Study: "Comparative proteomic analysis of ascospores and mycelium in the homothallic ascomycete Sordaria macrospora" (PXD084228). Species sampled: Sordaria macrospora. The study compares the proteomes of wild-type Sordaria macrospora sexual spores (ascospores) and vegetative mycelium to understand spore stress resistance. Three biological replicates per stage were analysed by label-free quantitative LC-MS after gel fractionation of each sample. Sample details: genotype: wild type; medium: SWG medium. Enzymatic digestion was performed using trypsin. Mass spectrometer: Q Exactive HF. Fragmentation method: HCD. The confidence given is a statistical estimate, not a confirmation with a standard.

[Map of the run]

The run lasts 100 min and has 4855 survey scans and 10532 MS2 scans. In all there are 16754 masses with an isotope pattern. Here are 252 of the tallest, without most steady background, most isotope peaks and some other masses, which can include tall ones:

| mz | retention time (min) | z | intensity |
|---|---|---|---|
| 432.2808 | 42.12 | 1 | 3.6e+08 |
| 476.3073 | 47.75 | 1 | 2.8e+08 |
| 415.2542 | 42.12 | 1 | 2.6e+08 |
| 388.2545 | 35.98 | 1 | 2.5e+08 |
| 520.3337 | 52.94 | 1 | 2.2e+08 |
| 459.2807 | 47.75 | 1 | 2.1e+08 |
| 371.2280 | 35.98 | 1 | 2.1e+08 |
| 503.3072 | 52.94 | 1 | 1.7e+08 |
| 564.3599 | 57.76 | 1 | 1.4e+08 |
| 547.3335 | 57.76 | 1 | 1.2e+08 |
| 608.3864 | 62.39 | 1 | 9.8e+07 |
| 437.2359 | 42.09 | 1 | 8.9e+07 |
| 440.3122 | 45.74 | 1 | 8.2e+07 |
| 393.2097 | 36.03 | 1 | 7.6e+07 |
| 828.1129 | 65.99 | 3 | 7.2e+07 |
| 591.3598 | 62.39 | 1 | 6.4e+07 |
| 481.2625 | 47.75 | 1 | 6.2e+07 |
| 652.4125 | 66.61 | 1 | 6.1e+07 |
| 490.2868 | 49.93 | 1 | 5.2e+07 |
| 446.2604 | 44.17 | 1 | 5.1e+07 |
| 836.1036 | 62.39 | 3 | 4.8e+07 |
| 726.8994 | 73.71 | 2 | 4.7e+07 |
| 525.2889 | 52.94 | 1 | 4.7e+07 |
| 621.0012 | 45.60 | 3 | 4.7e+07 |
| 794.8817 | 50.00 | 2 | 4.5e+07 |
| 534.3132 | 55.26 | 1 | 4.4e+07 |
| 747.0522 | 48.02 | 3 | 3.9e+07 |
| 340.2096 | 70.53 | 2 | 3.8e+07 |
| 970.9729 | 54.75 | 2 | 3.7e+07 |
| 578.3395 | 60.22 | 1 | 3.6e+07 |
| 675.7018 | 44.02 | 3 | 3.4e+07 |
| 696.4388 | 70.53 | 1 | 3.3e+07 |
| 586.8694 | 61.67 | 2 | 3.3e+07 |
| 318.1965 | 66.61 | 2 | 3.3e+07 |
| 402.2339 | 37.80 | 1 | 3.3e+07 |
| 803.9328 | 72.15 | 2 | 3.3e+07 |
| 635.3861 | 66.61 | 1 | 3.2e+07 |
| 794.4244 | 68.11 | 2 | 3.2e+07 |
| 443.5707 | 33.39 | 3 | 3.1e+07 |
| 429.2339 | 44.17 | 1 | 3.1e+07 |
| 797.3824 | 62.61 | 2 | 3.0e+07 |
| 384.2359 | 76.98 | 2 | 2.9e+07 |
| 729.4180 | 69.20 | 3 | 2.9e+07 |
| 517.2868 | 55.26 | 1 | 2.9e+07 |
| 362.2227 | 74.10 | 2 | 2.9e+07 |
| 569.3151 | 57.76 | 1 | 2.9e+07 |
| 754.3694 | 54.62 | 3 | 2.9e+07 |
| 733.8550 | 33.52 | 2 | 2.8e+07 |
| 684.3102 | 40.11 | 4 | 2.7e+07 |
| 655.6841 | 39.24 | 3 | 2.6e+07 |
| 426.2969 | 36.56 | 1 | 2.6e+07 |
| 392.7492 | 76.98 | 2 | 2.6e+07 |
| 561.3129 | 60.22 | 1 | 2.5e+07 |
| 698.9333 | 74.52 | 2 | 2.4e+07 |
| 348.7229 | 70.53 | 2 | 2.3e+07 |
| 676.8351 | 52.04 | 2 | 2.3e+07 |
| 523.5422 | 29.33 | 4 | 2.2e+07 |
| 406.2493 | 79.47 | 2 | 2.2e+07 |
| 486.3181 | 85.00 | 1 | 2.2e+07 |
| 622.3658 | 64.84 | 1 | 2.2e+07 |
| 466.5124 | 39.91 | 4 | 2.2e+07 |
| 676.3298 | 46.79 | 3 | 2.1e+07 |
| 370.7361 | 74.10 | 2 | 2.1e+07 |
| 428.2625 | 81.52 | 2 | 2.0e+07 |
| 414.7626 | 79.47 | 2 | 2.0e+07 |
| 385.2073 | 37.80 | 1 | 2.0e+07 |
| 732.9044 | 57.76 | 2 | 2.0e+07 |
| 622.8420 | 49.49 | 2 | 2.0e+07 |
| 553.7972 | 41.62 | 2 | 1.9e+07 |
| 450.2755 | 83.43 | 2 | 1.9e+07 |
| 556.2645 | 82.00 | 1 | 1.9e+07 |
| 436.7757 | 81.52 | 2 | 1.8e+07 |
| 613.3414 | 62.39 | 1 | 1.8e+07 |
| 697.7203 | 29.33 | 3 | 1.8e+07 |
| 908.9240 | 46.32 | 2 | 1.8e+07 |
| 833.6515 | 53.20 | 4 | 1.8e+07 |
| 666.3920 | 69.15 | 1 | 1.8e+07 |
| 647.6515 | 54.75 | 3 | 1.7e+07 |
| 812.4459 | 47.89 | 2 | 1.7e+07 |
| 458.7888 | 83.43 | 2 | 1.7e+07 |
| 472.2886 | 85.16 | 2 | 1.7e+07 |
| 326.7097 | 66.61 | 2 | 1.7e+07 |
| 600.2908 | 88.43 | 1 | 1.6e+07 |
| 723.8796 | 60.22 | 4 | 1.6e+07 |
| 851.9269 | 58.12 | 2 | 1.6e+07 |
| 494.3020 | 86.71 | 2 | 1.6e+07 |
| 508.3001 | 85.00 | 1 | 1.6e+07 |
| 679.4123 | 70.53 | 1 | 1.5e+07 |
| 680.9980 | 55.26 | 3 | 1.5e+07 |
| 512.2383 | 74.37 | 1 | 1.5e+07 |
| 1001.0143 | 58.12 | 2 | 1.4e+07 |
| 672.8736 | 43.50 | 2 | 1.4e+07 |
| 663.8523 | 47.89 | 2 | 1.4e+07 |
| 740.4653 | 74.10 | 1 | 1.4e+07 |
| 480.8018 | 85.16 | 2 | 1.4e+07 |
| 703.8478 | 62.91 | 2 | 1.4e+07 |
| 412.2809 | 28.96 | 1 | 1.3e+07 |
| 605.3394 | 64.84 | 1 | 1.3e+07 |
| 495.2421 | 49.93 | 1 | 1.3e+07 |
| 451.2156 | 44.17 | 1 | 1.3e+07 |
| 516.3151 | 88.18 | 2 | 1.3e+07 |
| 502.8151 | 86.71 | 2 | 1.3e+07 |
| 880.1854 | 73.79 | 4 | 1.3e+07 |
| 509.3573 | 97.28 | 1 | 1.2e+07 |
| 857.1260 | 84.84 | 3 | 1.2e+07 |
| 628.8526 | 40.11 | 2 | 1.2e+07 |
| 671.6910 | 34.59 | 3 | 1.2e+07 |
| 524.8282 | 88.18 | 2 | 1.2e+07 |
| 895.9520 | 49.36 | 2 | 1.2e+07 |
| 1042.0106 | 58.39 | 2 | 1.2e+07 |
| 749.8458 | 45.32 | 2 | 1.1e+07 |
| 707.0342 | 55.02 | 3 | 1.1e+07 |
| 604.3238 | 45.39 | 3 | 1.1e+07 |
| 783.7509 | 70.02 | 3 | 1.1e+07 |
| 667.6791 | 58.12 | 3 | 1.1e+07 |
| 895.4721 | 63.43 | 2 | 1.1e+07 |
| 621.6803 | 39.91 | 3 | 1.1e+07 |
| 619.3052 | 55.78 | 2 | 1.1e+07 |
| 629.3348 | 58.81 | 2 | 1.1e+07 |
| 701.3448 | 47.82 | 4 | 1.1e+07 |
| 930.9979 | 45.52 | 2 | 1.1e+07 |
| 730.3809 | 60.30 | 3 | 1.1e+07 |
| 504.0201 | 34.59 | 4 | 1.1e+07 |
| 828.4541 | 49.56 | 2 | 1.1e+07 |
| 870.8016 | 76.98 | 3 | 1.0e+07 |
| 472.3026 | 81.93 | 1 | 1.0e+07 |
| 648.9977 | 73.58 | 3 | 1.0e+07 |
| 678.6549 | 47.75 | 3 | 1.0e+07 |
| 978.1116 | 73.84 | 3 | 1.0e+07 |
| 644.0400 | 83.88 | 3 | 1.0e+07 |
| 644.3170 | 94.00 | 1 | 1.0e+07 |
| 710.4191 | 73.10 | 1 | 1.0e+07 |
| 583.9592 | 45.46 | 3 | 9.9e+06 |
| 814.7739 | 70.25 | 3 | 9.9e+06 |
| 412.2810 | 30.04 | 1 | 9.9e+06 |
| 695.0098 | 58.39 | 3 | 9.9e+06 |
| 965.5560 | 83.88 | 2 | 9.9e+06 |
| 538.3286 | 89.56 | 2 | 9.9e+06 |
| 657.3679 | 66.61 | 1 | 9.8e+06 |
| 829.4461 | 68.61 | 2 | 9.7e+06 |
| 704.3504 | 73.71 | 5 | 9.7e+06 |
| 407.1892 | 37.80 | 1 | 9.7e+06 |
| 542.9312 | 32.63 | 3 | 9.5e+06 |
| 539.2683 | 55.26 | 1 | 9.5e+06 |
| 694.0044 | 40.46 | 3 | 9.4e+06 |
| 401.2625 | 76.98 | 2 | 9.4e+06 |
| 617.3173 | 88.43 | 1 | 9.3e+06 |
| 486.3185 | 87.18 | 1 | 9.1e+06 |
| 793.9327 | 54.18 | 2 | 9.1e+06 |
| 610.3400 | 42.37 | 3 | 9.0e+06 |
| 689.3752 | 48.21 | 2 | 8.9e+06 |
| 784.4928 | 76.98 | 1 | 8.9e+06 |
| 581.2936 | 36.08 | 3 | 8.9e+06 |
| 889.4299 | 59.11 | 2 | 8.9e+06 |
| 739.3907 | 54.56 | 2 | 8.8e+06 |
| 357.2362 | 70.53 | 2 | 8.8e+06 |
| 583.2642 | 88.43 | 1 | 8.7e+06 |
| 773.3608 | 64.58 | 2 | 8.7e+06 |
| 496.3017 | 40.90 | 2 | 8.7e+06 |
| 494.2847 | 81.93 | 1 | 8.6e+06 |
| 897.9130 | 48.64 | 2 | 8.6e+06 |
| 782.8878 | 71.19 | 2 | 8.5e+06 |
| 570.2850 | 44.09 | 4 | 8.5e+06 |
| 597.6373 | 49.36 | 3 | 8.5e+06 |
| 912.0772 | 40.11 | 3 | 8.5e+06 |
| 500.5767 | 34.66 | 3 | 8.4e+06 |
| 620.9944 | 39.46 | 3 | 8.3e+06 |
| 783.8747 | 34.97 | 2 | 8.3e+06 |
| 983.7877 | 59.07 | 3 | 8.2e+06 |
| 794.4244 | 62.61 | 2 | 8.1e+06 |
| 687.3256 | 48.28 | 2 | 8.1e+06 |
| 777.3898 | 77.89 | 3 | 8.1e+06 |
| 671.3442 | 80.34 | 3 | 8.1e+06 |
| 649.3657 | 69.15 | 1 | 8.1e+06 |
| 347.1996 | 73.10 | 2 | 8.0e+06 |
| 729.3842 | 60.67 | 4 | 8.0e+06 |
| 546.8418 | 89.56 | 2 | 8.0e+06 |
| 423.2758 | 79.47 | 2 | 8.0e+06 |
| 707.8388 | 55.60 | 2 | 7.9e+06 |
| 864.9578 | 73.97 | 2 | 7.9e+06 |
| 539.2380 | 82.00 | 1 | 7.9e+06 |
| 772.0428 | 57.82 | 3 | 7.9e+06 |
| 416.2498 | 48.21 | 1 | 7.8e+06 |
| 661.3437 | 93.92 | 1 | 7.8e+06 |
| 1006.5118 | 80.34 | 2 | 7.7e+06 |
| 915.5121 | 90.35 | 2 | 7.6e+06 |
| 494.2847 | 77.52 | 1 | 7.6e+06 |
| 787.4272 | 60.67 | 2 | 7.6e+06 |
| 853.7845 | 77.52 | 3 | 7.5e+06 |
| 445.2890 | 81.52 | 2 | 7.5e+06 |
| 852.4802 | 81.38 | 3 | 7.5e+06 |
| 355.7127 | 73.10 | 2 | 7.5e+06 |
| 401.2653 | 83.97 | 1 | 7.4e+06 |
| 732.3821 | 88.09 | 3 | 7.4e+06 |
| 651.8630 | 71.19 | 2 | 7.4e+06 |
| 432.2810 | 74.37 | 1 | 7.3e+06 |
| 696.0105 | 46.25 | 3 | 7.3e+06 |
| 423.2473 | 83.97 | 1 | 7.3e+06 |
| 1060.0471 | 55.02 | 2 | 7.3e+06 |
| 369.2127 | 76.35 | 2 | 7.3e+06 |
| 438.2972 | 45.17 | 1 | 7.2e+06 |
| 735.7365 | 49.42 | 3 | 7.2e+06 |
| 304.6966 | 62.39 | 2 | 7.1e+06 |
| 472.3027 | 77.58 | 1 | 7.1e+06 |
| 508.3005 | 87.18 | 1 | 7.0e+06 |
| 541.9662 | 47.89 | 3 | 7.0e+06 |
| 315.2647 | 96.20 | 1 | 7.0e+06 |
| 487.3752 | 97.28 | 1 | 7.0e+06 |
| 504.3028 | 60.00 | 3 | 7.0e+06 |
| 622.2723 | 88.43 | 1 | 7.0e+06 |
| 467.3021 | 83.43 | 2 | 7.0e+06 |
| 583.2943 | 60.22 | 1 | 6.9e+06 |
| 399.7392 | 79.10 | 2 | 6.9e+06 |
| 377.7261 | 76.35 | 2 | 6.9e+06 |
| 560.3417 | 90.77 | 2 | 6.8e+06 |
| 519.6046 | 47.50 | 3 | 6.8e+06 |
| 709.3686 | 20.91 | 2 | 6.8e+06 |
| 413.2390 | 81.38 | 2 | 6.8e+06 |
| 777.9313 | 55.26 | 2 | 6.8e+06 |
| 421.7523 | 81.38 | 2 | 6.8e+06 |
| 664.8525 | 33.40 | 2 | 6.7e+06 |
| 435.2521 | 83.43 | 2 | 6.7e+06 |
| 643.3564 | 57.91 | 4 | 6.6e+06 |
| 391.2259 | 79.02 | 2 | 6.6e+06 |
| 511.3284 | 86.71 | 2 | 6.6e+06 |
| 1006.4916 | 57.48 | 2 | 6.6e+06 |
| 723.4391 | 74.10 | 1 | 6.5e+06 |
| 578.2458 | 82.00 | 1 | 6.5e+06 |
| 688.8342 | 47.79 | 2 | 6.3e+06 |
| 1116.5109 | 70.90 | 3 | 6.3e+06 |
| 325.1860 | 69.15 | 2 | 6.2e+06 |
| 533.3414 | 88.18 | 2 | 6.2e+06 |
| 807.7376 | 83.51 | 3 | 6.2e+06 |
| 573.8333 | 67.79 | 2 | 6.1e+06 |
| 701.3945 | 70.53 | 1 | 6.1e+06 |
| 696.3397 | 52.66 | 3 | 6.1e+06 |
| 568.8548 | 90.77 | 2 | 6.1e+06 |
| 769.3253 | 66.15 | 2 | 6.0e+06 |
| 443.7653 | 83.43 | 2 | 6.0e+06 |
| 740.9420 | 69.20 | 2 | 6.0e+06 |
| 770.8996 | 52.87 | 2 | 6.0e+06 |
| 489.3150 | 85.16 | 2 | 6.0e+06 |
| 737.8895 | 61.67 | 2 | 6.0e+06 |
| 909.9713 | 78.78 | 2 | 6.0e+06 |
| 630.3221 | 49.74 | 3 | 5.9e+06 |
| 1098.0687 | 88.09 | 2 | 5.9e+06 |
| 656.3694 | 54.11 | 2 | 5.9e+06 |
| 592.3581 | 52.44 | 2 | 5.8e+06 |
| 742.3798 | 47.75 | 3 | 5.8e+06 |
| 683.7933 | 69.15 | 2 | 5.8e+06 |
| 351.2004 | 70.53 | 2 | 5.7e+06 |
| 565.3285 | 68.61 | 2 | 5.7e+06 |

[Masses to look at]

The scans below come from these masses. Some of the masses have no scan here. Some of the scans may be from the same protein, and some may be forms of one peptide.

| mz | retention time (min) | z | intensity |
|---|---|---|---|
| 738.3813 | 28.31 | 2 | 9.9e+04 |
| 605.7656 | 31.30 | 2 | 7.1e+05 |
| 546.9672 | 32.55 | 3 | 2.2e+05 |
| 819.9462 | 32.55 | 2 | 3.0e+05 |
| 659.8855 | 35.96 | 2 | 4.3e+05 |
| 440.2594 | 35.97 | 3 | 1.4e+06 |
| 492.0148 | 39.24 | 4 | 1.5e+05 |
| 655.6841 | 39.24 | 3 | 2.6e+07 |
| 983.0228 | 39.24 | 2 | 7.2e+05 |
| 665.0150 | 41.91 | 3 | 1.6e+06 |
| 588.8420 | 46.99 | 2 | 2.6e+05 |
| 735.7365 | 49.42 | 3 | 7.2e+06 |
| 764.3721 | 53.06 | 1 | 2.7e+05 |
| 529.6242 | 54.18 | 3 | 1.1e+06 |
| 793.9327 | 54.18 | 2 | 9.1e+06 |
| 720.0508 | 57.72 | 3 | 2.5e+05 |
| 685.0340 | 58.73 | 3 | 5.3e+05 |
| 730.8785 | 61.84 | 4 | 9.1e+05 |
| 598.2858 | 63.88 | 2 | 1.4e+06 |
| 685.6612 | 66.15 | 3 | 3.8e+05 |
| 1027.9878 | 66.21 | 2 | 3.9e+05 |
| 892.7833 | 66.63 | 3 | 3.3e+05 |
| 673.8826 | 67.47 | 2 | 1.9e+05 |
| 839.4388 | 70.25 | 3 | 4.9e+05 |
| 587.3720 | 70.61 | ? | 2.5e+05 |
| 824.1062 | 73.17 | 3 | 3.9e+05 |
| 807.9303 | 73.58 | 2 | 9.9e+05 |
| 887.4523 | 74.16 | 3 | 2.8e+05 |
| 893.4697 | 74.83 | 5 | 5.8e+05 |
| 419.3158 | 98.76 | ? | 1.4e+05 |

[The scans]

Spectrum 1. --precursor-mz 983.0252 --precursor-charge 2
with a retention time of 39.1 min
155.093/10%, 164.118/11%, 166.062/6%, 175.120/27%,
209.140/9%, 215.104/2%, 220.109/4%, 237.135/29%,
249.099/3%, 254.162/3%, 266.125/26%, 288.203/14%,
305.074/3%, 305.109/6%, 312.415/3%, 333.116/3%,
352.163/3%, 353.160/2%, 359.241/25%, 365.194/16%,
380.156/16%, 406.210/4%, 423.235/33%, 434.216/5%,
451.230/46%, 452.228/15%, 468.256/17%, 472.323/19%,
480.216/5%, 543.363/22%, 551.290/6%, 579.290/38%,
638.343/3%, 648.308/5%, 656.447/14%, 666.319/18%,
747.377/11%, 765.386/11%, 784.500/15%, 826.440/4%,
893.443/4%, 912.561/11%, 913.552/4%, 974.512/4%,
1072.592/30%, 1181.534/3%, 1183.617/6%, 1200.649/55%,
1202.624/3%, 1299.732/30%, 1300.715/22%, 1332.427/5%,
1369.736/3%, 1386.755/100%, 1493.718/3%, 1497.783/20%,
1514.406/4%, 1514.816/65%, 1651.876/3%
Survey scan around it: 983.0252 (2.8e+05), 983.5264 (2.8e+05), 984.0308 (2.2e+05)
Top hit: VDVHQSVQC[Carbamidomethyl]QQLALALR
ID confidence: confident
Next best: none close
Protein: 5-methyltetrahydropteroyltriglutamate--homocysteine S-methyltransferase (SMACR_05345, A0A8S8ZWH3)
Peak assignments:
175.120: y1
209.140: int VH-28
215.104: b2
237.135: int VH
266.125: int HQ
288.203: y2
352.163: int DVH
353.160: int HQS
359.241: y3
365.194: int VHQ
423.235: a4
451.230: b4
452.228: int VHQS
472.323: y4
543.363: y5
551.290: a5
579.290: b5
648.308: b6-18
656.447: y6
666.319: b6
765.386: b7
784.500: y7
826.440: y14(2+)
893.443: b8
912.561: y8
974.512: precursor-17(2+)
1072.592: y9
1181.534: b10
1183.617: y10-17
1200.649: y10
1299.732: y11
1369.736: y12-17
1386.755: y12
1493.718: b13
1497.783: y13-17
1514.816: y13
1651.876: y14

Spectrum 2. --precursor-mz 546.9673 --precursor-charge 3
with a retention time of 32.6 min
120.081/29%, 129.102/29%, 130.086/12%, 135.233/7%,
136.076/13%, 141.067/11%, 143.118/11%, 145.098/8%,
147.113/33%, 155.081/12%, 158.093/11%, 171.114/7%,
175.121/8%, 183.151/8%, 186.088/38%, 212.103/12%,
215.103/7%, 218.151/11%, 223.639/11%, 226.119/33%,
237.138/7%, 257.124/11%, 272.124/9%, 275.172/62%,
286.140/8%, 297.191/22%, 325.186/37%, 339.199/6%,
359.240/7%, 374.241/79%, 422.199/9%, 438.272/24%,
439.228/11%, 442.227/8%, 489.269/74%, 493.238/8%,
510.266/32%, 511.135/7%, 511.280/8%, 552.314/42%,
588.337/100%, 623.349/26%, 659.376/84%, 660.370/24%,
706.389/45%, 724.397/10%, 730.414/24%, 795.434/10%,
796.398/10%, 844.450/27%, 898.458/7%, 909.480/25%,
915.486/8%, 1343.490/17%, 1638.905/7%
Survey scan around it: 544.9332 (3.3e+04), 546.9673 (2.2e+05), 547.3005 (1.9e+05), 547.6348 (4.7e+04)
Top hit: IPGAVNATANAAVDVGAK
ID confidence: confident
Next best: none close
Protein: Uncharacterized protein (SMACR_06292, A0A8S8ZWH9)
Peak assignments:
129.102: y1-18
130.086: y1-17
143.118: int AV-28
147.113: y1
155.081: int PG
158.093: int NA-28
171.114: int AV
183.151: a2
186.088: int NA
215.103: int VD
218.151: y2
226.119: int PGA
257.124: int ANA
272.124: int DVG
275.172: y3
286.140: int AVD
325.186: int PGAV
339.199: b4
374.241: y4
438.272: b5
439.228: int PGAVN
489.269: y5
510.266: int PGAVNA
552.314: b6
588.337: y6
623.349: b7
659.376: y7
706.389: b8-18
724.397: b8
730.414: y8
795.434: b9
844.450: y9
898.458: y10-17
909.480: b10
915.486: y10

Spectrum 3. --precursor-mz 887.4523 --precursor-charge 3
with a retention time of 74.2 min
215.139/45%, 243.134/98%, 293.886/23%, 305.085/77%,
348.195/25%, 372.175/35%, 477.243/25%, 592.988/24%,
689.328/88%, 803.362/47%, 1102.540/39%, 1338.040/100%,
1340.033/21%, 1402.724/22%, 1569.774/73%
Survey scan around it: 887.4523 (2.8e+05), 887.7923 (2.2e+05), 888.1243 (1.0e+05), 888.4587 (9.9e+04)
Top hit: IEEMLAYLKPEQLWINPDC[Carbamidomethyl]GLK
ID confidence: fairly confident
Next best: none close
Protein: 5-methyltetrahydropteroyltriglutamate--homocysteine S-methyltransferase (SMACR_05345, A0A8S8ZWH3)
Peak assignments:
215.139: a2
243.134: b2
372.175: b3
477.243: y4
689.328: y6
803.362: y7
1102.540: y9
1569.774: y13

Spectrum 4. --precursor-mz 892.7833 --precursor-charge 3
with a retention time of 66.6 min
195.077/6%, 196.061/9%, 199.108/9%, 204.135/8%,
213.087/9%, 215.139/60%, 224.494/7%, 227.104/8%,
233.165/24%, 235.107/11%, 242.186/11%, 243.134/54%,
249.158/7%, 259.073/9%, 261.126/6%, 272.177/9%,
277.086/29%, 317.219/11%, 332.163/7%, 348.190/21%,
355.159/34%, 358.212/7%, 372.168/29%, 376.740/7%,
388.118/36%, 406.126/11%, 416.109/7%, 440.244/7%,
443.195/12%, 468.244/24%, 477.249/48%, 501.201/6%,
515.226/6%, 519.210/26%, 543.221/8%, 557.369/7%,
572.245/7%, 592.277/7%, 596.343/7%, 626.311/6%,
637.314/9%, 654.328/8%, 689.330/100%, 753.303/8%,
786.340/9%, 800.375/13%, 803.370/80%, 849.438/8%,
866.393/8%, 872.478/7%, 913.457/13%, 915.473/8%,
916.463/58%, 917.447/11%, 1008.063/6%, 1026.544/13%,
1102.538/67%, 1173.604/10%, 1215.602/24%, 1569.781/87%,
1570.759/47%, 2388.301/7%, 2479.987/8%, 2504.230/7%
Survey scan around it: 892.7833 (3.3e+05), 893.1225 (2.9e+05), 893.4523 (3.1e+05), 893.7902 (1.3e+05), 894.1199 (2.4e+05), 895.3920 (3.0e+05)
Relative to scan 3, the neutral mass is about 15.99 Da heavier. Shared peaks include scan 3's b2, y4, y6, y7, y9 and y13.
Top hit: IEEM[Oxidation]LAYLKPEQLWINPDC[Carbamidomethyl]GLK
ID confidence: confident
Next best: none close
Protein: 5-methyltetrahydropteroyltriglutamate--homocysteine S-methyltransferase (SMACR_05345, A0A8S8ZWH3)
Peak assignments:
199.108: int PE-28
213.087: int PD
215.139: a2
227.104: int PE
235.107: int AY
242.186: y2-18
243.134: b2
259.073: int EM[Oxidation]-18
261.126: int M[Oxidation]L
277.086: int EM[Oxidation]
317.219: y3
332.163: int M[Oxidation]LA
348.190: int LAY
355.159: int PEQ
388.118: int EEM[Oxidation]-18
406.126: int EEM[Oxidation]
468.244: int PEQL
477.249: y4
501.201: b4-18
519.210: b4
543.221: int PDC[Carbamidomethyl]GL
592.277: y5
654.328: int PEQLW
689.330: y6
786.340: y7-17
803.370: y7
849.438: y14(2+)
866.393: b7
916.463: y8
1102.538: y9
1215.602: y10
1569.781: y13

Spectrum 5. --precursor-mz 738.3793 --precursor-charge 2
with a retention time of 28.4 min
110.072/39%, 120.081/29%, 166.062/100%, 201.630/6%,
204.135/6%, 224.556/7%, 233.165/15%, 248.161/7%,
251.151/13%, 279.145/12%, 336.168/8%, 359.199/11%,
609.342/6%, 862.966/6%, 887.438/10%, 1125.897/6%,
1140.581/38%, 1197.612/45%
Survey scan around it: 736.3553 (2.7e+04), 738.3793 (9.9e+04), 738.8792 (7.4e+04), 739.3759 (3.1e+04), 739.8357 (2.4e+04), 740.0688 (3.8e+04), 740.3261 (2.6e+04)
Top hit: [Formyl]-HIGPGVYDIHSPR
ID confidence: fairly confident
Next best: none close
Protein: 5-methyltetrahydropteroyltriglutamate--homocysteine S-methyltransferase (SMACR_05345, A0A8S8ZWH3)
Peak assignments:
110.072: Imm-H
166.062: b1
251.151: a2
279.145: b2
336.168: b3
359.199: y3
609.342: y5
887.438: y7
1140.581: y10
1197.612: y11

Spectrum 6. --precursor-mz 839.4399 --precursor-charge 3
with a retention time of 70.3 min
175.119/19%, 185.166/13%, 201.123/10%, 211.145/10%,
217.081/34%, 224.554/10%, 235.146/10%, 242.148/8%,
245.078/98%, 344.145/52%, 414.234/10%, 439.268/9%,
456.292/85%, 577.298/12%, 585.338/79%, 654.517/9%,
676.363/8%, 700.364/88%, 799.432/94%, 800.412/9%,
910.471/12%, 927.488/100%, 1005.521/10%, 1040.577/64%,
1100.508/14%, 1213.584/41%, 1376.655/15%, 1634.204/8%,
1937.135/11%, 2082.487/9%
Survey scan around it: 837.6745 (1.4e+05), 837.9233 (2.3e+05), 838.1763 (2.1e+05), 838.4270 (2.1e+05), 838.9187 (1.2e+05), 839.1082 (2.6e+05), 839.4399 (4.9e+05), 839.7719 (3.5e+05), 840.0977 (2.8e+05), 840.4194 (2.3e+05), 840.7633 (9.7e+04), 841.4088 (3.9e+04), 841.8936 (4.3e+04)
Top hit: DEVVDLEKN[Deamidated]GIYVIQVDEPALR picked at isotope +1
ID confidence: fairly confident
Next best: none close
Protein: 5-methyltetrahydropteroyltriglutamate--homocysteine S-methyltransferase (SMACR_05345, A0A8S8ZWH3)
Peak assignments:
175.119: y1
217.081: a2
242.148: int IQ
245.078: b2
344.145: b3
414.234: int KN[Deamidated]GI
439.268: y4-17
456.292: y4
585.338: y5
700.364: y6
799.432: y7
910.471: y8-17
927.488: y8
1040.577: y9
1100.508: b10
1213.584: b11
1376.655: b12

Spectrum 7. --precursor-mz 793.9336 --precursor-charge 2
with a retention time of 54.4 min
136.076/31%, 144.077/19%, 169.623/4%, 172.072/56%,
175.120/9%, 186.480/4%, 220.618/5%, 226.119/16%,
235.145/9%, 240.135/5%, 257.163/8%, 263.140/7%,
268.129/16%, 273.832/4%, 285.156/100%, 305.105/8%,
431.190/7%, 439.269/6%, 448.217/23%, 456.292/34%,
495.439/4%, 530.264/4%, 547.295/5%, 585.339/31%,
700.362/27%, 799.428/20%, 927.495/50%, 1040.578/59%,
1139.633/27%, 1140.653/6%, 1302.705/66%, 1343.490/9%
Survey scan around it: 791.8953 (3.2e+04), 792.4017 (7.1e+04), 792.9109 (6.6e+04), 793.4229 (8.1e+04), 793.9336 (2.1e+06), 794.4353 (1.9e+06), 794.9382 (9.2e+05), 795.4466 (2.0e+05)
Top hit: NGIYVIQVDEPALR
ID confidence: confident
Next best: none close
Protein: 5-methyltetrahydropteroyltriglutamate--homocysteine S-methyltransferase (SMACR_05345, A0A8S8ZWH3)
Peak assignments:
136.076: Imm-Y
144.077: a2
172.072: b2
175.120: y1
235.145: int YV-28
257.163: a3
263.140: int YV
268.129: b3-17
285.156: b3
431.190: b4-17
439.269: y4-17
448.217: b4
456.292: y4
530.264: b5-17
547.295: b5
585.339: y5
700.362: y6
799.428: y7
927.495: y8
1040.578: y9
1139.633: y10
1302.705: y11

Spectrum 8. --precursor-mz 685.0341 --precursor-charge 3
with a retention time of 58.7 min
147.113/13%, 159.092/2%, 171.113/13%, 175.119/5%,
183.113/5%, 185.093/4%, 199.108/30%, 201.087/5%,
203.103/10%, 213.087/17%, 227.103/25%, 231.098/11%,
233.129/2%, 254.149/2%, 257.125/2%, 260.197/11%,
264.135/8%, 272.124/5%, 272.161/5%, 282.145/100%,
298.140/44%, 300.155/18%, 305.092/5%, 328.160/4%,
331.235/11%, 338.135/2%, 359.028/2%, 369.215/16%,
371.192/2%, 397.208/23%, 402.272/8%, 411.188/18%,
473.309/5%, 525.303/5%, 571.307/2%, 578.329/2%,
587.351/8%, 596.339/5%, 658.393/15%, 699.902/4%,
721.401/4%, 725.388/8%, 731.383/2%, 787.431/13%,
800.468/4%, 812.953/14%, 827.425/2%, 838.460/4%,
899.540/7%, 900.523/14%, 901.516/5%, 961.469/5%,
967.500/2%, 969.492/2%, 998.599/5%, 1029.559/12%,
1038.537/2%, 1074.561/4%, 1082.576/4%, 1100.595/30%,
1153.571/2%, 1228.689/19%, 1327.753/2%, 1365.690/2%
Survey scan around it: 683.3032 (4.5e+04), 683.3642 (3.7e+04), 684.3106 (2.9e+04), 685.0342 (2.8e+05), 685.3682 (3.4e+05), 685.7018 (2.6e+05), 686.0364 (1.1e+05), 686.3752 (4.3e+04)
Top hit: [Formyl]-AVTEPEAVKAELEANAAAIK
ID confidence: fairly confident
Next best: none close
Protein: 5-methyltetrahydropteroyltriglutamate--homocysteine S-methyltransferase (SMACR_05345, A0A8S8ZWH3)
Peak assignments:
147.113: y1
171.113: a2
199.108: b2
201.087: int EA
203.103: int TE-28
213.087: int TE-18
227.103: int EP
231.098: int TE
257.125: int ANA
260.197: y2
272.161: a3
282.145: b3-18
298.140: int PEA
300.155: b3
328.160: int ANAA
331.235: y3
397.208: int PEAV
402.272: y4
411.188: b4-18
473.309: y5
525.303: int PEAVK
587.351: y6
596.339: int PEAVKA
658.393: y7
699.902: y14(2+)
787.431: y8
812.953: y16(2+)
900.523: y9
1029.559: y10
1082.576: y11-18
1100.595: y11
1153.571: b11
1228.689: y12
1327.753: y13

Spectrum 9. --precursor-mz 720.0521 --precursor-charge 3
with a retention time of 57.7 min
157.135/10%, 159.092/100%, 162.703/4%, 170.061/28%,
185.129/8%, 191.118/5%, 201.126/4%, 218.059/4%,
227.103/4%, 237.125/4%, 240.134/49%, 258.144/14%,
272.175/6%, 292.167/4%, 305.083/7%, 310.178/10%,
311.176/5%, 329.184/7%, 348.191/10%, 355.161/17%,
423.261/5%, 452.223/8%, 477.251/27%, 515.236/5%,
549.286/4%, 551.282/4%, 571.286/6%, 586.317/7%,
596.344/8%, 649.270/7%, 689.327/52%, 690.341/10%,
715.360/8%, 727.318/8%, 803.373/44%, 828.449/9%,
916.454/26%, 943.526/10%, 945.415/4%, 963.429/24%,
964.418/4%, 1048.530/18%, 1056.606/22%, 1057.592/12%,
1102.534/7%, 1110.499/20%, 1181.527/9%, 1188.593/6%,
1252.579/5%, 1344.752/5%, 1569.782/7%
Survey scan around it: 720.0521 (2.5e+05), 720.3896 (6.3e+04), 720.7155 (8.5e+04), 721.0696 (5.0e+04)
Against scan 3, this peptide measures about 502.20 Da lighter. The peaks in common include that scan's y4, y6, y7, y9 and y13.
Top hit: LAYLKPEQLWINPDC[Carbamidomethyl]GLK
ID confidence: confident
Next best: none close
Protein: 5-methyltetrahydropteroyltriglutamate--homocysteine S-methyltransferase (SMACR_05345, A0A8S8ZWH3)
Peak assignments:
157.135: a2
159.092: Imm-W
185.129: b2
218.059: int C[Carbamidomethyl]G
227.103: int PE
348.191: b3
355.161: int PEQ
477.251: y4
689.327: y6
803.373: y7
916.454: y8
943.526: b8
1056.606: b9
1102.534: y9
1569.782: y13

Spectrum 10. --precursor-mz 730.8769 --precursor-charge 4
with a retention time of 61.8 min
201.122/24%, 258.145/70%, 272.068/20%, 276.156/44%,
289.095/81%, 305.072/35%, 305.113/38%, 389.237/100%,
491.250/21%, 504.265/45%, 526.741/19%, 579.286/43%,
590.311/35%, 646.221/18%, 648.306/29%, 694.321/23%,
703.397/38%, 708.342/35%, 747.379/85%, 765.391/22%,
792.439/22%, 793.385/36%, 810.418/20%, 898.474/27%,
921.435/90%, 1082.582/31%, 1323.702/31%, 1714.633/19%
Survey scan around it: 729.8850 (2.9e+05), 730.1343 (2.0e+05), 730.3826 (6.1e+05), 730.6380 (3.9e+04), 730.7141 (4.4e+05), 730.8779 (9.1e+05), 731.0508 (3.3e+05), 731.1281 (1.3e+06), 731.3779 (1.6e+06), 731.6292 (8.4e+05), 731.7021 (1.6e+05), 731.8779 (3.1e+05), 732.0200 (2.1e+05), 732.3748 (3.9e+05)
Top hit: [Formyl]-VDVHQSVQC[Carbamidomethyl]QQLALALRDEVVDLEK
ID confidence: doubtful
Next best: VDVHQS[Formyl]VQC[Carbamidomethyl]QQLALALRDEVVDLEK (doubtful)
Too few site-determining ions to place the modification firmly.
Protein: 5-methyltetrahydropteroyltriglutamate--homocysteine S-methyltransferase (SMACR_05345, A0A8S8ZWH3), if the peptide is right
Peak assignments (best match):
258.145: y2-18
276.156: y2
389.237: y3
504.265: y4
694.321: b6
765.391: a7
792.439: y14(2+)
793.385: b7
921.435: b8

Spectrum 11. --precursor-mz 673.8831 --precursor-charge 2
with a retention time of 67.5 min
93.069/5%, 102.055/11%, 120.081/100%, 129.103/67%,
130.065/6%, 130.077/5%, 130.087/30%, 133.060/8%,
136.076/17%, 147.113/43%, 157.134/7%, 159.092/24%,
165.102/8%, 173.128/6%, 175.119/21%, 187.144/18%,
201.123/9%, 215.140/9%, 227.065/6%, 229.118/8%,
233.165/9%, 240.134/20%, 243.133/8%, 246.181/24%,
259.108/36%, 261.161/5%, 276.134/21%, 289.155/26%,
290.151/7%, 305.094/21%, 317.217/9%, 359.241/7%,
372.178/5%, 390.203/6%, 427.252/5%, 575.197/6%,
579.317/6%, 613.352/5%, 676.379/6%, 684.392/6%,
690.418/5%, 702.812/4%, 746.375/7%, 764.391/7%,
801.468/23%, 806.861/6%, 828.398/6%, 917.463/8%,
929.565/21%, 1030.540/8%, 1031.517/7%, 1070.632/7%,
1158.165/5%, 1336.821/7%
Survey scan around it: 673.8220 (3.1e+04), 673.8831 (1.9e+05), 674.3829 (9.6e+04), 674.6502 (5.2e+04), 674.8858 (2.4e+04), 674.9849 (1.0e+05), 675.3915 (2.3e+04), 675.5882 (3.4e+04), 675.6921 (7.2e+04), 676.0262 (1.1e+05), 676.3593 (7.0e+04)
Top hit: [Formyl]-FIEKEIELAVK
ID confidence: leaning
Next best: none close
Protein: 5-methyltetrahydropteroyltriglutamate--homocysteine S-methyltransferase (SMACR_05345, A0A8S8ZWH3), if the peptide is right
Peak assignments:
102.055: Imm-E
120.081: Imm-F
129.103: y1-18
130.087: y1-17
147.113: y1
246.181: y2
261.161: a2
289.155: b2
317.217: y3
372.178: int EIE
390.203: a3
427.252: int IELA
801.468: y7
917.463: b7
929.565: y8
1030.540: b8

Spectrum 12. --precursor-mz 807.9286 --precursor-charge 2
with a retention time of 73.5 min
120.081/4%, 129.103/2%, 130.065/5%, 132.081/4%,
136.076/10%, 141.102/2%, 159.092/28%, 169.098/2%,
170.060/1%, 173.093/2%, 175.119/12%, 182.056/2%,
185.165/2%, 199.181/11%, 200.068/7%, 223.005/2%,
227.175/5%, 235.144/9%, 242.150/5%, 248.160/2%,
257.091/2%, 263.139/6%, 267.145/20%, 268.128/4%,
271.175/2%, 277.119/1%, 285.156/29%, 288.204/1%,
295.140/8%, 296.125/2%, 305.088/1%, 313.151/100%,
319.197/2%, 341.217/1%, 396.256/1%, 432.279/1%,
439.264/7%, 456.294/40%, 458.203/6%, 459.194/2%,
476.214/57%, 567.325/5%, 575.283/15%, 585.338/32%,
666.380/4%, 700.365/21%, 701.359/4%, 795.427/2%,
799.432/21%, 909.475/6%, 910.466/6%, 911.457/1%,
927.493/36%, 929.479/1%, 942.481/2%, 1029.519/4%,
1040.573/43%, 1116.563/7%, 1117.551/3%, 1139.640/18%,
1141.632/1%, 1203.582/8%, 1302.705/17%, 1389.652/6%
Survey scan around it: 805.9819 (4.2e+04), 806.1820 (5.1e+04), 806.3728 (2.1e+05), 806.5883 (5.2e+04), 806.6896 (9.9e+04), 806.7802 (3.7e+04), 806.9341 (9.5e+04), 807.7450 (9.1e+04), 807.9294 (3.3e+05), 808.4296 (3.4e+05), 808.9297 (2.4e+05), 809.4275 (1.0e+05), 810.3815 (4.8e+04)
Relative to scan 7, the neutral mass is about 27.99 Da heavier. The peaks in common include that scan's y4, y5, y6, y7, y8, y9, y10 and y11. Moved by the same mass: that scan's b2 to 200.068, b3 to 313.151, b4 to 476.214, b5 to 575.283.
Top hit: [Formyl]-NGIYVIQVDEPALR
ID confidence: fairly confident
Next best: none close
Protein: 5-methyltetrahydropteroyltriglutamate--homocysteine S-methyltransferase (SMACR_05345, A0A8S8ZWH3)
Peak assignments:
136.076: Imm-Y
141.102: int PA-28
169.098: int PA
175.119: y1
182.056: b2-18
200.068: b2
235.144: int YV-28
242.150: int IQ
263.139: int YV
271.175: y2-17
285.156: a3
288.204: y2
295.140: b3-18
296.125: b3-17
313.151: b3
341.217: int VIQ
439.264: y4-17
456.294: y4
458.203: b4-18
476.214: b4
567.325: y5-18
575.283: b5
585.338: y5
700.365: y6
799.432: y7
909.475: y8-18
910.466: y8-17
927.493: y8
1040.573: y9
1139.640: y10
1302.705: y11

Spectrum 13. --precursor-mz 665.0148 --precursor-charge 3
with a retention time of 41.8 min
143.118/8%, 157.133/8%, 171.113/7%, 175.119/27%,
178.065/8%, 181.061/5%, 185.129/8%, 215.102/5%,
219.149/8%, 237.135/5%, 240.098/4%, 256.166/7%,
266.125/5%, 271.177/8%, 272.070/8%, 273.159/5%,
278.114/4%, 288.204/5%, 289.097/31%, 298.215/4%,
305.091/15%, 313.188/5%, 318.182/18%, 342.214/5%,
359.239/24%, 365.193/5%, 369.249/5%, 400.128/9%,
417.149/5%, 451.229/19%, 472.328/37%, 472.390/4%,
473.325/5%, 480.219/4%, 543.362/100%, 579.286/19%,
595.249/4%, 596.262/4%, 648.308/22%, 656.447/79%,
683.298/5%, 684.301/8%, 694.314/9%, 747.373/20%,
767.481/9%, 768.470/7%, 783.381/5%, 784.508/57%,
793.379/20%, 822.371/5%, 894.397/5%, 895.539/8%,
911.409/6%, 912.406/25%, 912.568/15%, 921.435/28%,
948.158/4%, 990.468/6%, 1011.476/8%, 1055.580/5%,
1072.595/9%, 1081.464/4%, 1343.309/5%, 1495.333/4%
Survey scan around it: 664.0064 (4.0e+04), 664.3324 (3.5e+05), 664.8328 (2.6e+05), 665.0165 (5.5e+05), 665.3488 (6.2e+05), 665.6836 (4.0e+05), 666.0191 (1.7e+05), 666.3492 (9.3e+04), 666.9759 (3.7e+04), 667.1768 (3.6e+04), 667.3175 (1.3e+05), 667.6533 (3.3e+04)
Relative to scan 1, the neutral mass is about 27.99 Da heavier. The peaks in common include that scan's y2, y3, y4, y5, y6, y7, y8 and y9. Shifted by that mass: scan 1's b6 to 694.314, b7 to 793.379, b8 to 921.435.
Top hit: VDVHQS[Formyl]VQC[Carbamidomethyl]QQLALALR
ID confidence: fairly confident
Next best: none close
Protein: 5-methyltetrahydropteroyltriglutamate--homocysteine S-methyltransferase (SMACR_05345, A0A8S8ZWH3)
Peak assignments:
157.133: int LA-28
175.119: y1
185.129: int LA
215.102: b2
237.135: int VH
256.166: int ALA
266.125: int HQ
271.177: y2-17
288.204: y2
289.097: int QC[Carbamidomethyl]
298.215: int LAL
313.188: int QLA
342.214: y3-17
359.239: y3
365.193: int VHQ
369.249: int LALA
451.229: b4
472.328: y4
480.219: int DVHQ
543.362: y5
579.286: b5
596.262: b10-18(2+)
656.447: y6
694.314: b6
767.481: y7-17
784.508: y7
793.379: b7
895.539: y8-17
912.568: y8
921.435: b8
1055.580: y9-17
1072.595: y9
1081.464: b9

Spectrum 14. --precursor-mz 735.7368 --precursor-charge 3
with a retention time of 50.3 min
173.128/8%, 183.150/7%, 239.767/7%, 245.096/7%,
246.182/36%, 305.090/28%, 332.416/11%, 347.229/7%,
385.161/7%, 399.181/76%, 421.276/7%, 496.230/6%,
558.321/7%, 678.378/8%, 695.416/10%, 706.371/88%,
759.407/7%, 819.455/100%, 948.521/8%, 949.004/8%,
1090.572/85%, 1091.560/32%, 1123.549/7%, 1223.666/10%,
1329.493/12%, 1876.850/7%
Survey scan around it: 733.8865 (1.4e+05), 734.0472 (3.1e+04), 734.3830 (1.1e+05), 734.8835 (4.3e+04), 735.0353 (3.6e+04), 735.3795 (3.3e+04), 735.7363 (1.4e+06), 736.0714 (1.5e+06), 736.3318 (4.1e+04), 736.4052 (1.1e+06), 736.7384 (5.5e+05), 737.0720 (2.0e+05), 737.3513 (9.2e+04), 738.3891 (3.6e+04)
Top hit: C[Pyro-carbamidomethyl]VRPPIIVGDISRPAPM[Oxidation]TVK
ID confidence: tentative
Next best: none close
Protein: 5-methyltetrahydropteroyltriglutamate--homocysteine S-methyltransferase (SMACR_05345, A0A8S8ZWH3), if the peptide is right
Peak assignments:
245.096: int PM[Oxidation]
246.182: y2
347.229: y3
399.181: b3
496.230: b4
558.321: y10(2+)
678.378: a6
706.371: b6
759.407: y7
819.455: b7
1090.572: b10

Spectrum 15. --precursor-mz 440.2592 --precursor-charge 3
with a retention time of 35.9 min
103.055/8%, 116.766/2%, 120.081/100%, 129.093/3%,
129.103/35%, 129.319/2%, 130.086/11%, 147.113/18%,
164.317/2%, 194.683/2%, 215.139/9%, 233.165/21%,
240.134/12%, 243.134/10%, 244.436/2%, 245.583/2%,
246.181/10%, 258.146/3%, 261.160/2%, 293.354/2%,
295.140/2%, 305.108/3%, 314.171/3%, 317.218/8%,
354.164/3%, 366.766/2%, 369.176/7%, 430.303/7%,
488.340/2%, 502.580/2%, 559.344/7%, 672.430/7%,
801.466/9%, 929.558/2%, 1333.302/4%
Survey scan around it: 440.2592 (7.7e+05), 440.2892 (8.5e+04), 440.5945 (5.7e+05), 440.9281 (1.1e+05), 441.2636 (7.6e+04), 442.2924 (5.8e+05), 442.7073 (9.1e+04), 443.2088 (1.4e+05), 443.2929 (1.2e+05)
Top hit: FIEKEIELAVK
ID confidence: confident
Next best: none close
Protein: 5-methyltetrahydropteroyltriglutamate--homocysteine S-methyltransferase (SMACR_05345, A0A8S8ZWH3)
Peak assignments:
120.081: Imm-F
129.103: y1-18
130.086: y1-17
147.113: y1
215.139: int IE-28
233.165: a2
240.134: int EK-18
243.134: int IE
246.181: y2
258.146: int EK
261.160: b2
314.171: int ELA
317.218: y3
430.303: y4
559.344: y5
672.430: y6
801.466: y7
929.558: y8

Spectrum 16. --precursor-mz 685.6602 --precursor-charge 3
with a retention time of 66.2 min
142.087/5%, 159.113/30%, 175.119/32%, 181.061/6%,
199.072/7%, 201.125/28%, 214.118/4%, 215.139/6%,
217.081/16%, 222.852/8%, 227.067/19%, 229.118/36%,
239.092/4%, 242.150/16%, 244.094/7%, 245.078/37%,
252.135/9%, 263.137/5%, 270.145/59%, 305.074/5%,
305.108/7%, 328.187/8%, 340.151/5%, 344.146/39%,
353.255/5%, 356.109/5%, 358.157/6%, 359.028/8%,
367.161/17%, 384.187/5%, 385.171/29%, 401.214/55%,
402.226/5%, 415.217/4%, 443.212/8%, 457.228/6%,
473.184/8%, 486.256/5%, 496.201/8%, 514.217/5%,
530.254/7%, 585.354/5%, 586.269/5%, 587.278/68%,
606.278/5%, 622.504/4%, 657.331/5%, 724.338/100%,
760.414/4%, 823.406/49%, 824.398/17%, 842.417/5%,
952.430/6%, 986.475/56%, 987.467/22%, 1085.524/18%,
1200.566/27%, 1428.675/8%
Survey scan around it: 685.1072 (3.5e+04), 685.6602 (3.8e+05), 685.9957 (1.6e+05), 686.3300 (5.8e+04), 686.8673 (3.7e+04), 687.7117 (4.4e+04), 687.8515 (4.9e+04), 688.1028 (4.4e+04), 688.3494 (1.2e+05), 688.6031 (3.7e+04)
Top hit: [Formyl]-IQDELDLDVYVHGEPER
ID confidence: fairly confident
Next best: none close
Protein: 5-methyltetrahydropteroyltriglutamate--homocysteine S-methyltransferase (SMACR_05345, A0A8S8ZWH3)
Peak assignments:
142.087: b1
175.119: y1
201.125: int LD-28
217.081: int DE-28
227.067: int DE-18
229.118: int LD
242.150: a2
244.094: int QD
245.078: int DE
252.135: b2-18
263.137: int VY
270.145: b2
328.187: int LDV
344.146: int DLD
367.161: b3-18
384.187: y3-17
385.171: b3
401.214: y3
443.212: int DLDV
457.228: int LDLD
473.184: int DELD
496.201: b4-18
514.217: b4
530.254: y4
587.278: y5
657.331: y11(2+)
724.338: y6
823.406: y7
952.430: b8-18
986.475: y8
1200.566: y10
1428.675: y12

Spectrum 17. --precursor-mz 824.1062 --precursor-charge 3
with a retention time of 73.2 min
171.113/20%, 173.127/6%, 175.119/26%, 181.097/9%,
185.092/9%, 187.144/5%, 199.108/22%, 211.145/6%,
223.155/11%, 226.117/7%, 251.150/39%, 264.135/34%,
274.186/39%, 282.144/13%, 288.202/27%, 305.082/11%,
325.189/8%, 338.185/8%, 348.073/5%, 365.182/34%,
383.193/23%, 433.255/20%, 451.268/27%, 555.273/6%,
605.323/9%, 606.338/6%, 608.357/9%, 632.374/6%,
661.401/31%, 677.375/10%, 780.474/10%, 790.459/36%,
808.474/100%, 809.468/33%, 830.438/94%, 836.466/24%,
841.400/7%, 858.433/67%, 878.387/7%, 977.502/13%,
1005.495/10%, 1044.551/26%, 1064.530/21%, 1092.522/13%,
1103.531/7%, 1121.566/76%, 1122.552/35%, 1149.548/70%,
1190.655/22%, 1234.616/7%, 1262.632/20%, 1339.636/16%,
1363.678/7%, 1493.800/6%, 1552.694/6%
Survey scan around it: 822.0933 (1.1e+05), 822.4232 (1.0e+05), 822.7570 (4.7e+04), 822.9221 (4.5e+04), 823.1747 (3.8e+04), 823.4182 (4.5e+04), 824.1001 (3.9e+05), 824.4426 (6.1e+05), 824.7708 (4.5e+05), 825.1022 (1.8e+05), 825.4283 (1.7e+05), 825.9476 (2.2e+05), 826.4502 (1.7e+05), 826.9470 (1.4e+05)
Top hit: HLSLPLFPTTTIGS[Formyl]FPQTSEIR
ID confidence: leaning
Next best: none close
Protein: 5-methyltetrahydropteroyltriglutamate--homocysteine S-methyltransferase (SMACR_05345, A0A8S8ZWH3), if the peptide is right
Peak assignments:
171.113: int IG
175.119: y1
181.097: int PT-18
199.108: int PT
211.145: int LP
223.155: a2
226.117: int PQ
251.150: b2
288.202: y2
338.185: b3
433.255: b4-18
451.268: b4
605.323: y5
661.401: b6
780.474: a7
790.459: b7-18
808.474: b7
830.438: y7
977.502: y8
1092.522: y9
1149.548: y10
1190.655: b11-18
1262.632: y11
1363.678: y12
1493.800: b14

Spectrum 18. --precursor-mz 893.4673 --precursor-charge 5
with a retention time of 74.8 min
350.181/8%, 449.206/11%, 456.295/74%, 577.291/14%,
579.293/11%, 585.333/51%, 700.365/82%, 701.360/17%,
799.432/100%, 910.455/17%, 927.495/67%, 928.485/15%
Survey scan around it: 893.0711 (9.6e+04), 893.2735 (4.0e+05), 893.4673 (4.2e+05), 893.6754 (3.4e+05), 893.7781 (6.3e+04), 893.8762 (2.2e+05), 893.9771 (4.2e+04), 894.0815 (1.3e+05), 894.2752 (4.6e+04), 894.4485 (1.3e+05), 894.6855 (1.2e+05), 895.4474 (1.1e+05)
Top hit: VDVHQSVQC[Carbamidomethyl]QQLALALRDEVVDLEKN[Deamidated]GIYVIQVDEPALR picked at isotope +2
ID confidence: tentative
Next best: VDVHQSVQC[Carbamidomethyl]QQLALALRDEVVDLEKNGIYVIQVDEPALR picked at isotope +3 (doubtful)
Deamidation and a 13C precursor both add about 1 Da.
Protein: 5-methyltetrahydropteroyltriglutamate--homocysteine S-methyltransferase (SMACR_05345, A0A8S8ZWH3), if the peptide is right
Peak assignments (best match):
449.206: int N[Deamidated]GIY
456.295: y4
579.293: b5
585.333: y5
700.365: y6
799.432: y7
910.455: y8-17
927.495: y8

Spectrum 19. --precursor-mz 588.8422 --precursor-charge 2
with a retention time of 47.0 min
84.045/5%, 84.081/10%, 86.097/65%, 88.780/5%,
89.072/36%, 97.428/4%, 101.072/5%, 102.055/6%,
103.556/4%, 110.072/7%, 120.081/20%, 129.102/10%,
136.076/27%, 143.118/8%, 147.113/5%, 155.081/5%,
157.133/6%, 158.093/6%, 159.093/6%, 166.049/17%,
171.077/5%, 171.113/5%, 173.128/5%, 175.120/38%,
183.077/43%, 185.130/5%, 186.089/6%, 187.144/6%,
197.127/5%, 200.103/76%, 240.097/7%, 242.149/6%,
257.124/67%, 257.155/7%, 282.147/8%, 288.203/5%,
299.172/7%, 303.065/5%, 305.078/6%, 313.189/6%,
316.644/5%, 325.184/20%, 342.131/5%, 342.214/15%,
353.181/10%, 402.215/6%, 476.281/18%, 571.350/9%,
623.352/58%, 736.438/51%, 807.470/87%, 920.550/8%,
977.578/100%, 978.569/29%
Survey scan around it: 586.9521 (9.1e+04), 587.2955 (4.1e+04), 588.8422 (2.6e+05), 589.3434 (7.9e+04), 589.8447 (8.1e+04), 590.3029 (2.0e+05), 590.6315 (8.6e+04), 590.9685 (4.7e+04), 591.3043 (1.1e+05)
Top hit: AQGLAIFTTVR
ID confidence: confident
Next best: none close
Protein: Ysc84 actin-binding domain-containing protein (SMACR_08560, A0A8S9A4L9)
Peak assignments:
84.045: Imm-Q-17
86.097: Imm-L/I
101.072: Imm-Q
120.081: Imm-F
143.118: int GL-28
157.133: int LA-28
158.093: y1-17
171.113: int GL
175.120: y1
183.077: b2-17
185.130: int LA
186.089: int QG
200.103: b2
240.097: b3-17
242.149: int GLA
257.124: b3
299.172: int QGL
353.181: b4-17
476.281: y4
623.352: y5
736.438: y6
807.470: y7
920.550: y8
977.578: y9

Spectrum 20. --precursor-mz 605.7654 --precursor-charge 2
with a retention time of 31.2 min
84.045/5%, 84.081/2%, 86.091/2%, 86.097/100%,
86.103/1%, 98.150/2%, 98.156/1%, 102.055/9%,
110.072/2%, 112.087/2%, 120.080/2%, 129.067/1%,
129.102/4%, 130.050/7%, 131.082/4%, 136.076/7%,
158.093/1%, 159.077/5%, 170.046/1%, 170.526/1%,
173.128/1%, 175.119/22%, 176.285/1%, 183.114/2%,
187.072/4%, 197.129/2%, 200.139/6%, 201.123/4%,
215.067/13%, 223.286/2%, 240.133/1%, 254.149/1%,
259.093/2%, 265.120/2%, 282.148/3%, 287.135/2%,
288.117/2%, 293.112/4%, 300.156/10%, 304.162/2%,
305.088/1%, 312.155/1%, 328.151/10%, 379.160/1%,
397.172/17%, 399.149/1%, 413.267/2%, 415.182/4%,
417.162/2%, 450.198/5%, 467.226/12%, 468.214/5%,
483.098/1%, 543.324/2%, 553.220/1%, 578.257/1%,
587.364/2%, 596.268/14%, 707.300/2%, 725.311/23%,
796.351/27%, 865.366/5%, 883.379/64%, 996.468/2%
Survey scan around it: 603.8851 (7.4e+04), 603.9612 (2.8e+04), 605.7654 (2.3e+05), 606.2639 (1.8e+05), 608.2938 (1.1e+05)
Top hit: [Formyl]-GEISAEEYER
ID confidence: fairly confident
Next best: none close
Protein: 5-methyltetrahydropteroyltriglutamate--homocysteine S-methyltransferase (SMACR_05345, A0A8S8ZWH3)
Peak assignments:
84.045: Imm-E-18
86.097: Imm-L/I
102.055: Imm-E
112.087: Imm-R-17
131.082: int SA-28
136.076: Imm-Y
158.093: y1-17
159.077: int SA
173.128: int IS-28
175.119: y1
183.114: int IS-18
187.072: a2
201.123: int IS
215.067: b2
259.093: int EE
265.120: int EY-28
287.135: y2-17
288.117: int SAE
293.112: int EY
300.156: a3
304.162: y2
328.151: b3
397.172: b4-18
415.182: b4
417.162: int SAEE
450.198: y3-17
467.226: y3
468.214: b5-18
578.257: y4-18
596.268: y4
707.300: y5-18
725.311: y5
796.351: y6
865.366: y7-18
883.379: y7
996.468: y8

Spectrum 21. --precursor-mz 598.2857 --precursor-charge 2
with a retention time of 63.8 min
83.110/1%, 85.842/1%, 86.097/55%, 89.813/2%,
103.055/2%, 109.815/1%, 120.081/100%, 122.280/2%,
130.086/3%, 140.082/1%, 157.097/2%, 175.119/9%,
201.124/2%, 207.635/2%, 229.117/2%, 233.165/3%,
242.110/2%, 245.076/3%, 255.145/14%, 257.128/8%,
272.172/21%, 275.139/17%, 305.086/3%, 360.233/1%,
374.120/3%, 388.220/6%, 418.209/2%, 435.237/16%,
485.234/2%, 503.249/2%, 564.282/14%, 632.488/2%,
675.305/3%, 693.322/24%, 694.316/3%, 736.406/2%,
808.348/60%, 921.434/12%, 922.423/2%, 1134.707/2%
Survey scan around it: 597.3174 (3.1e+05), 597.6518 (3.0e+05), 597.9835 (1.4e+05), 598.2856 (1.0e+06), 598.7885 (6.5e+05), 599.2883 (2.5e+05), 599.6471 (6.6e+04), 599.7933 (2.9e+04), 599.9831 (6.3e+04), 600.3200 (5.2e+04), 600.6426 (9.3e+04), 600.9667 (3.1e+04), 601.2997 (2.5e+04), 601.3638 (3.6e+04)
Top hit: [Formyl]-VFIDEEYPR
ID confidence: fairly confident
Next best: none close
Protein: 5-methyltetrahydropteroyltriglutamate--homocysteine S-methyltransferase (SMACR_05345, A0A8S8ZWH3)
Peak assignments:
86.097: Imm-L/I
120.081: Imm-F
175.119: y1
201.124: int ID-28
229.117: int ID
245.076: int DE
255.145: y2-17
257.128: b2-18
272.172: y2
275.139: b2
360.233: a3
374.120: int DEE
388.220: b3
418.209: y3-17
435.237: y3
485.234: b4-18
503.249: b4
564.282: y4
675.305: y5-18
693.322: y5
808.348: y6
921.434: y7

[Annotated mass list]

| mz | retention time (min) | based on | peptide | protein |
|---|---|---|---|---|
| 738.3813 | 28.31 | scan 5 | [Formyl]-HIGPGVYDIHSPR | 5-methyltetrahydropteroyltriglutamate--homocysteine S-methyltransferase (A0A8S8ZWH3) |
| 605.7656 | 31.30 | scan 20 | [Formyl]-GEISAEEYER | 5-methyltetrahydropteroyltriglutamate--homocysteine S-methyltransferase (A0A8S8ZWH3) |
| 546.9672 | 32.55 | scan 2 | IPGAVNATANAAVDVGAK | Uncharacterized protein (A0A8S8ZWH9) |
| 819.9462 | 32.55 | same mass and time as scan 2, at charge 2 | IPGAVNATANAAVDVGAK | Uncharacterized protein (A0A8S8ZWH9) |
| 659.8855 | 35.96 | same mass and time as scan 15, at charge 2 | FIEKEIELAVK | 5-methyltetrahydropteroyltriglutamate--homocysteine S-methyltransferase (A0A8S8ZWH3) |
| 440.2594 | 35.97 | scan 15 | FIEKEIELAVK | 5-methyltetrahydropteroyltriglutamate--homocysteine S-methyltransferase (A0A8S8ZWH3) |
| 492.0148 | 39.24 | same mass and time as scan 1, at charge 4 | VDVHQSVQC[Carbamidomethyl]QQLALALR | 5-methyltetrahydropteroyltriglutamate--homocysteine S-methyltransferase (A0A8S8ZWH3) |
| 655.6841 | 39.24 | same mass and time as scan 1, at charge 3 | VDVHQSVQC[Carbamidomethyl]QQLALALR | 5-methyltetrahydropteroyltriglutamate--homocysteine S-methyltransferase (A0A8S8ZWH3) |
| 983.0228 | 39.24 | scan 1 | VDVHQSVQC[Carbamidomethyl]QQLALALR | 5-methyltetrahydropteroyltriglutamate--homocysteine S-methyltransferase (A0A8S8ZWH3) |
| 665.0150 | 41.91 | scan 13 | VDVHQS[Formyl]VQC[Carbamidomethyl]QQLALALR | 5-methyltetrahydropteroyltriglutamate--homocysteine S-methyltransferase (A0A8S8ZWH3) |
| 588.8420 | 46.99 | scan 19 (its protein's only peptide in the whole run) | AQGLAIFTTVR | Ysc84 actin-binding domain-containing protein (A0A8S9A4L9) (rests on one peptide) |
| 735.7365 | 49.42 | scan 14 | C[Pyro-carbamidomethyl]VRPPIIVGDISRPAPM[Oxidation]TVK (only a guess) | 5-methyltetrahydropteroyltriglutamate--homocysteine S-methyltransferase (A0A8S8ZWH3), if the peptide is right |
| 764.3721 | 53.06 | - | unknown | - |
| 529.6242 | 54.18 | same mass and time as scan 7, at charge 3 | NGIYVIQVDEPALR | 5-methyltetrahydropteroyltriglutamate--homocysteine S-methyltransferase (A0A8S8ZWH3) |
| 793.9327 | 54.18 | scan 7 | NGIYVIQVDEPALR | 5-methyltetrahydropteroyltriglutamate--homocysteine S-methyltransferase (A0A8S8ZWH3) |
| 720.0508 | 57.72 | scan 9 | LAYLKPEQLWINPDC[Carbamidomethyl]GLK | 5-methyltetrahydropteroyltriglutamate--homocysteine S-methyltransferase (A0A8S8ZWH3) |
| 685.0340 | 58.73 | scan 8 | [Formyl]-AVTEPEAVKAELEANAAAIK | 5-methyltetrahydropteroyltriglutamate--homocysteine S-methyltransferase (A0A8S8ZWH3) |
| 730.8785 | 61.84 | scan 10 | [Formyl]-VDVHQSVQC[Carbamidomethyl]QQLALALRDEVVDLEK (only a guess) | 5-methyltetrahydropteroyltriglutamate--homocysteine S-methyltransferase (A0A8S8ZWH3), if the peptide is right |
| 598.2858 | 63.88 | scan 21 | [Formyl]-VFIDEEYPR | 5-methyltetrahydropteroyltriglutamate--homocysteine S-methyltransferase (A0A8S8ZWH3) |
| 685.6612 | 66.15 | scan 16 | [Formyl]-IQDELDLDVYVHGEPER | 5-methyltetrahydropteroyltriglutamate--homocysteine S-methyltransferase (A0A8S8ZWH3) |
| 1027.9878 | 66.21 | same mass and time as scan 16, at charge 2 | [Formyl]-IQDELDLDVYVHGEPER | 5-methyltetrahydropteroyltriglutamate--homocysteine S-methyltransferase (A0A8S8ZWH3) |
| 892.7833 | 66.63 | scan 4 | IEEM[Oxidation]LAYLKPEQLWINPDC[Carbamidomethyl]GLK | 5-methyltetrahydropteroyltriglutamate--homocysteine S-methyltransferase (A0A8S8ZWH3) |
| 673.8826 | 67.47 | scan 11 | [Formyl]-FIEKEIELAVK (uncertain) | 5-methyltetrahydropteroyltriglutamate--homocysteine S-methyltransferase (A0A8S8ZWH3), if the peptide is right |
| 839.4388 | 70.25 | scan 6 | DEVVDLEKN[Deamidated]GIYVIQVDEPALR picked at isotope +1 | 5-methyltetrahydropteroyltriglutamate--homocysteine S-methyltransferase (A0A8S8ZWH3) |
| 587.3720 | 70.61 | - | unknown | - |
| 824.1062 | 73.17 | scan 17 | HLSLPLFPTTTIGS[Formyl]FPQTSEIR (uncertain) | 5-methyltetrahydropteroyltriglutamate--homocysteine S-methyltransferase (A0A8S8ZWH3), if the peptide is right |
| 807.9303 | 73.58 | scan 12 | [Formyl]-NGIYVIQVDEPALR | 5-methyltetrahydropteroyltriglutamate--homocysteine S-methyltransferase (A0A8S8ZWH3) |
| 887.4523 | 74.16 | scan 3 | IEEMLAYLKPEQLWINPDC[Carbamidomethyl]GLK | 5-methyltetrahydropteroyltriglutamate--homocysteine S-methyltransferase (A0A8S8ZWH3) |
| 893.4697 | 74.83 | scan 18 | VDVHQSVQC[Carbamidomethyl]QQLALALRDEVVDLEKN[Deamidated]GIYVIQVDEPALR picked at isotope +2 (only a guess) | 5-methyltetrahydropteroyltriglutamate--homocysteine S-methyltransferase (A0A8S8ZWH3), if the peptide is right |
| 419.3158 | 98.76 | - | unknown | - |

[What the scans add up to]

- Scans 1, 3, 4, 5, 6, 7, 8, 9, 12, 13, 15, 16, 20 and 21: 11 peptides of 5-methyltetrahydropteroyltriglutamate--homocysteine S-methyltransferase (SMACR_05345, A0A8S8ZWH3). These scans cover residues 370-389, 460-497, 576-614, 687-708 and 719-740 of its 769 residues. Scans 10, 11, 14, 17 and 18 may belong here too.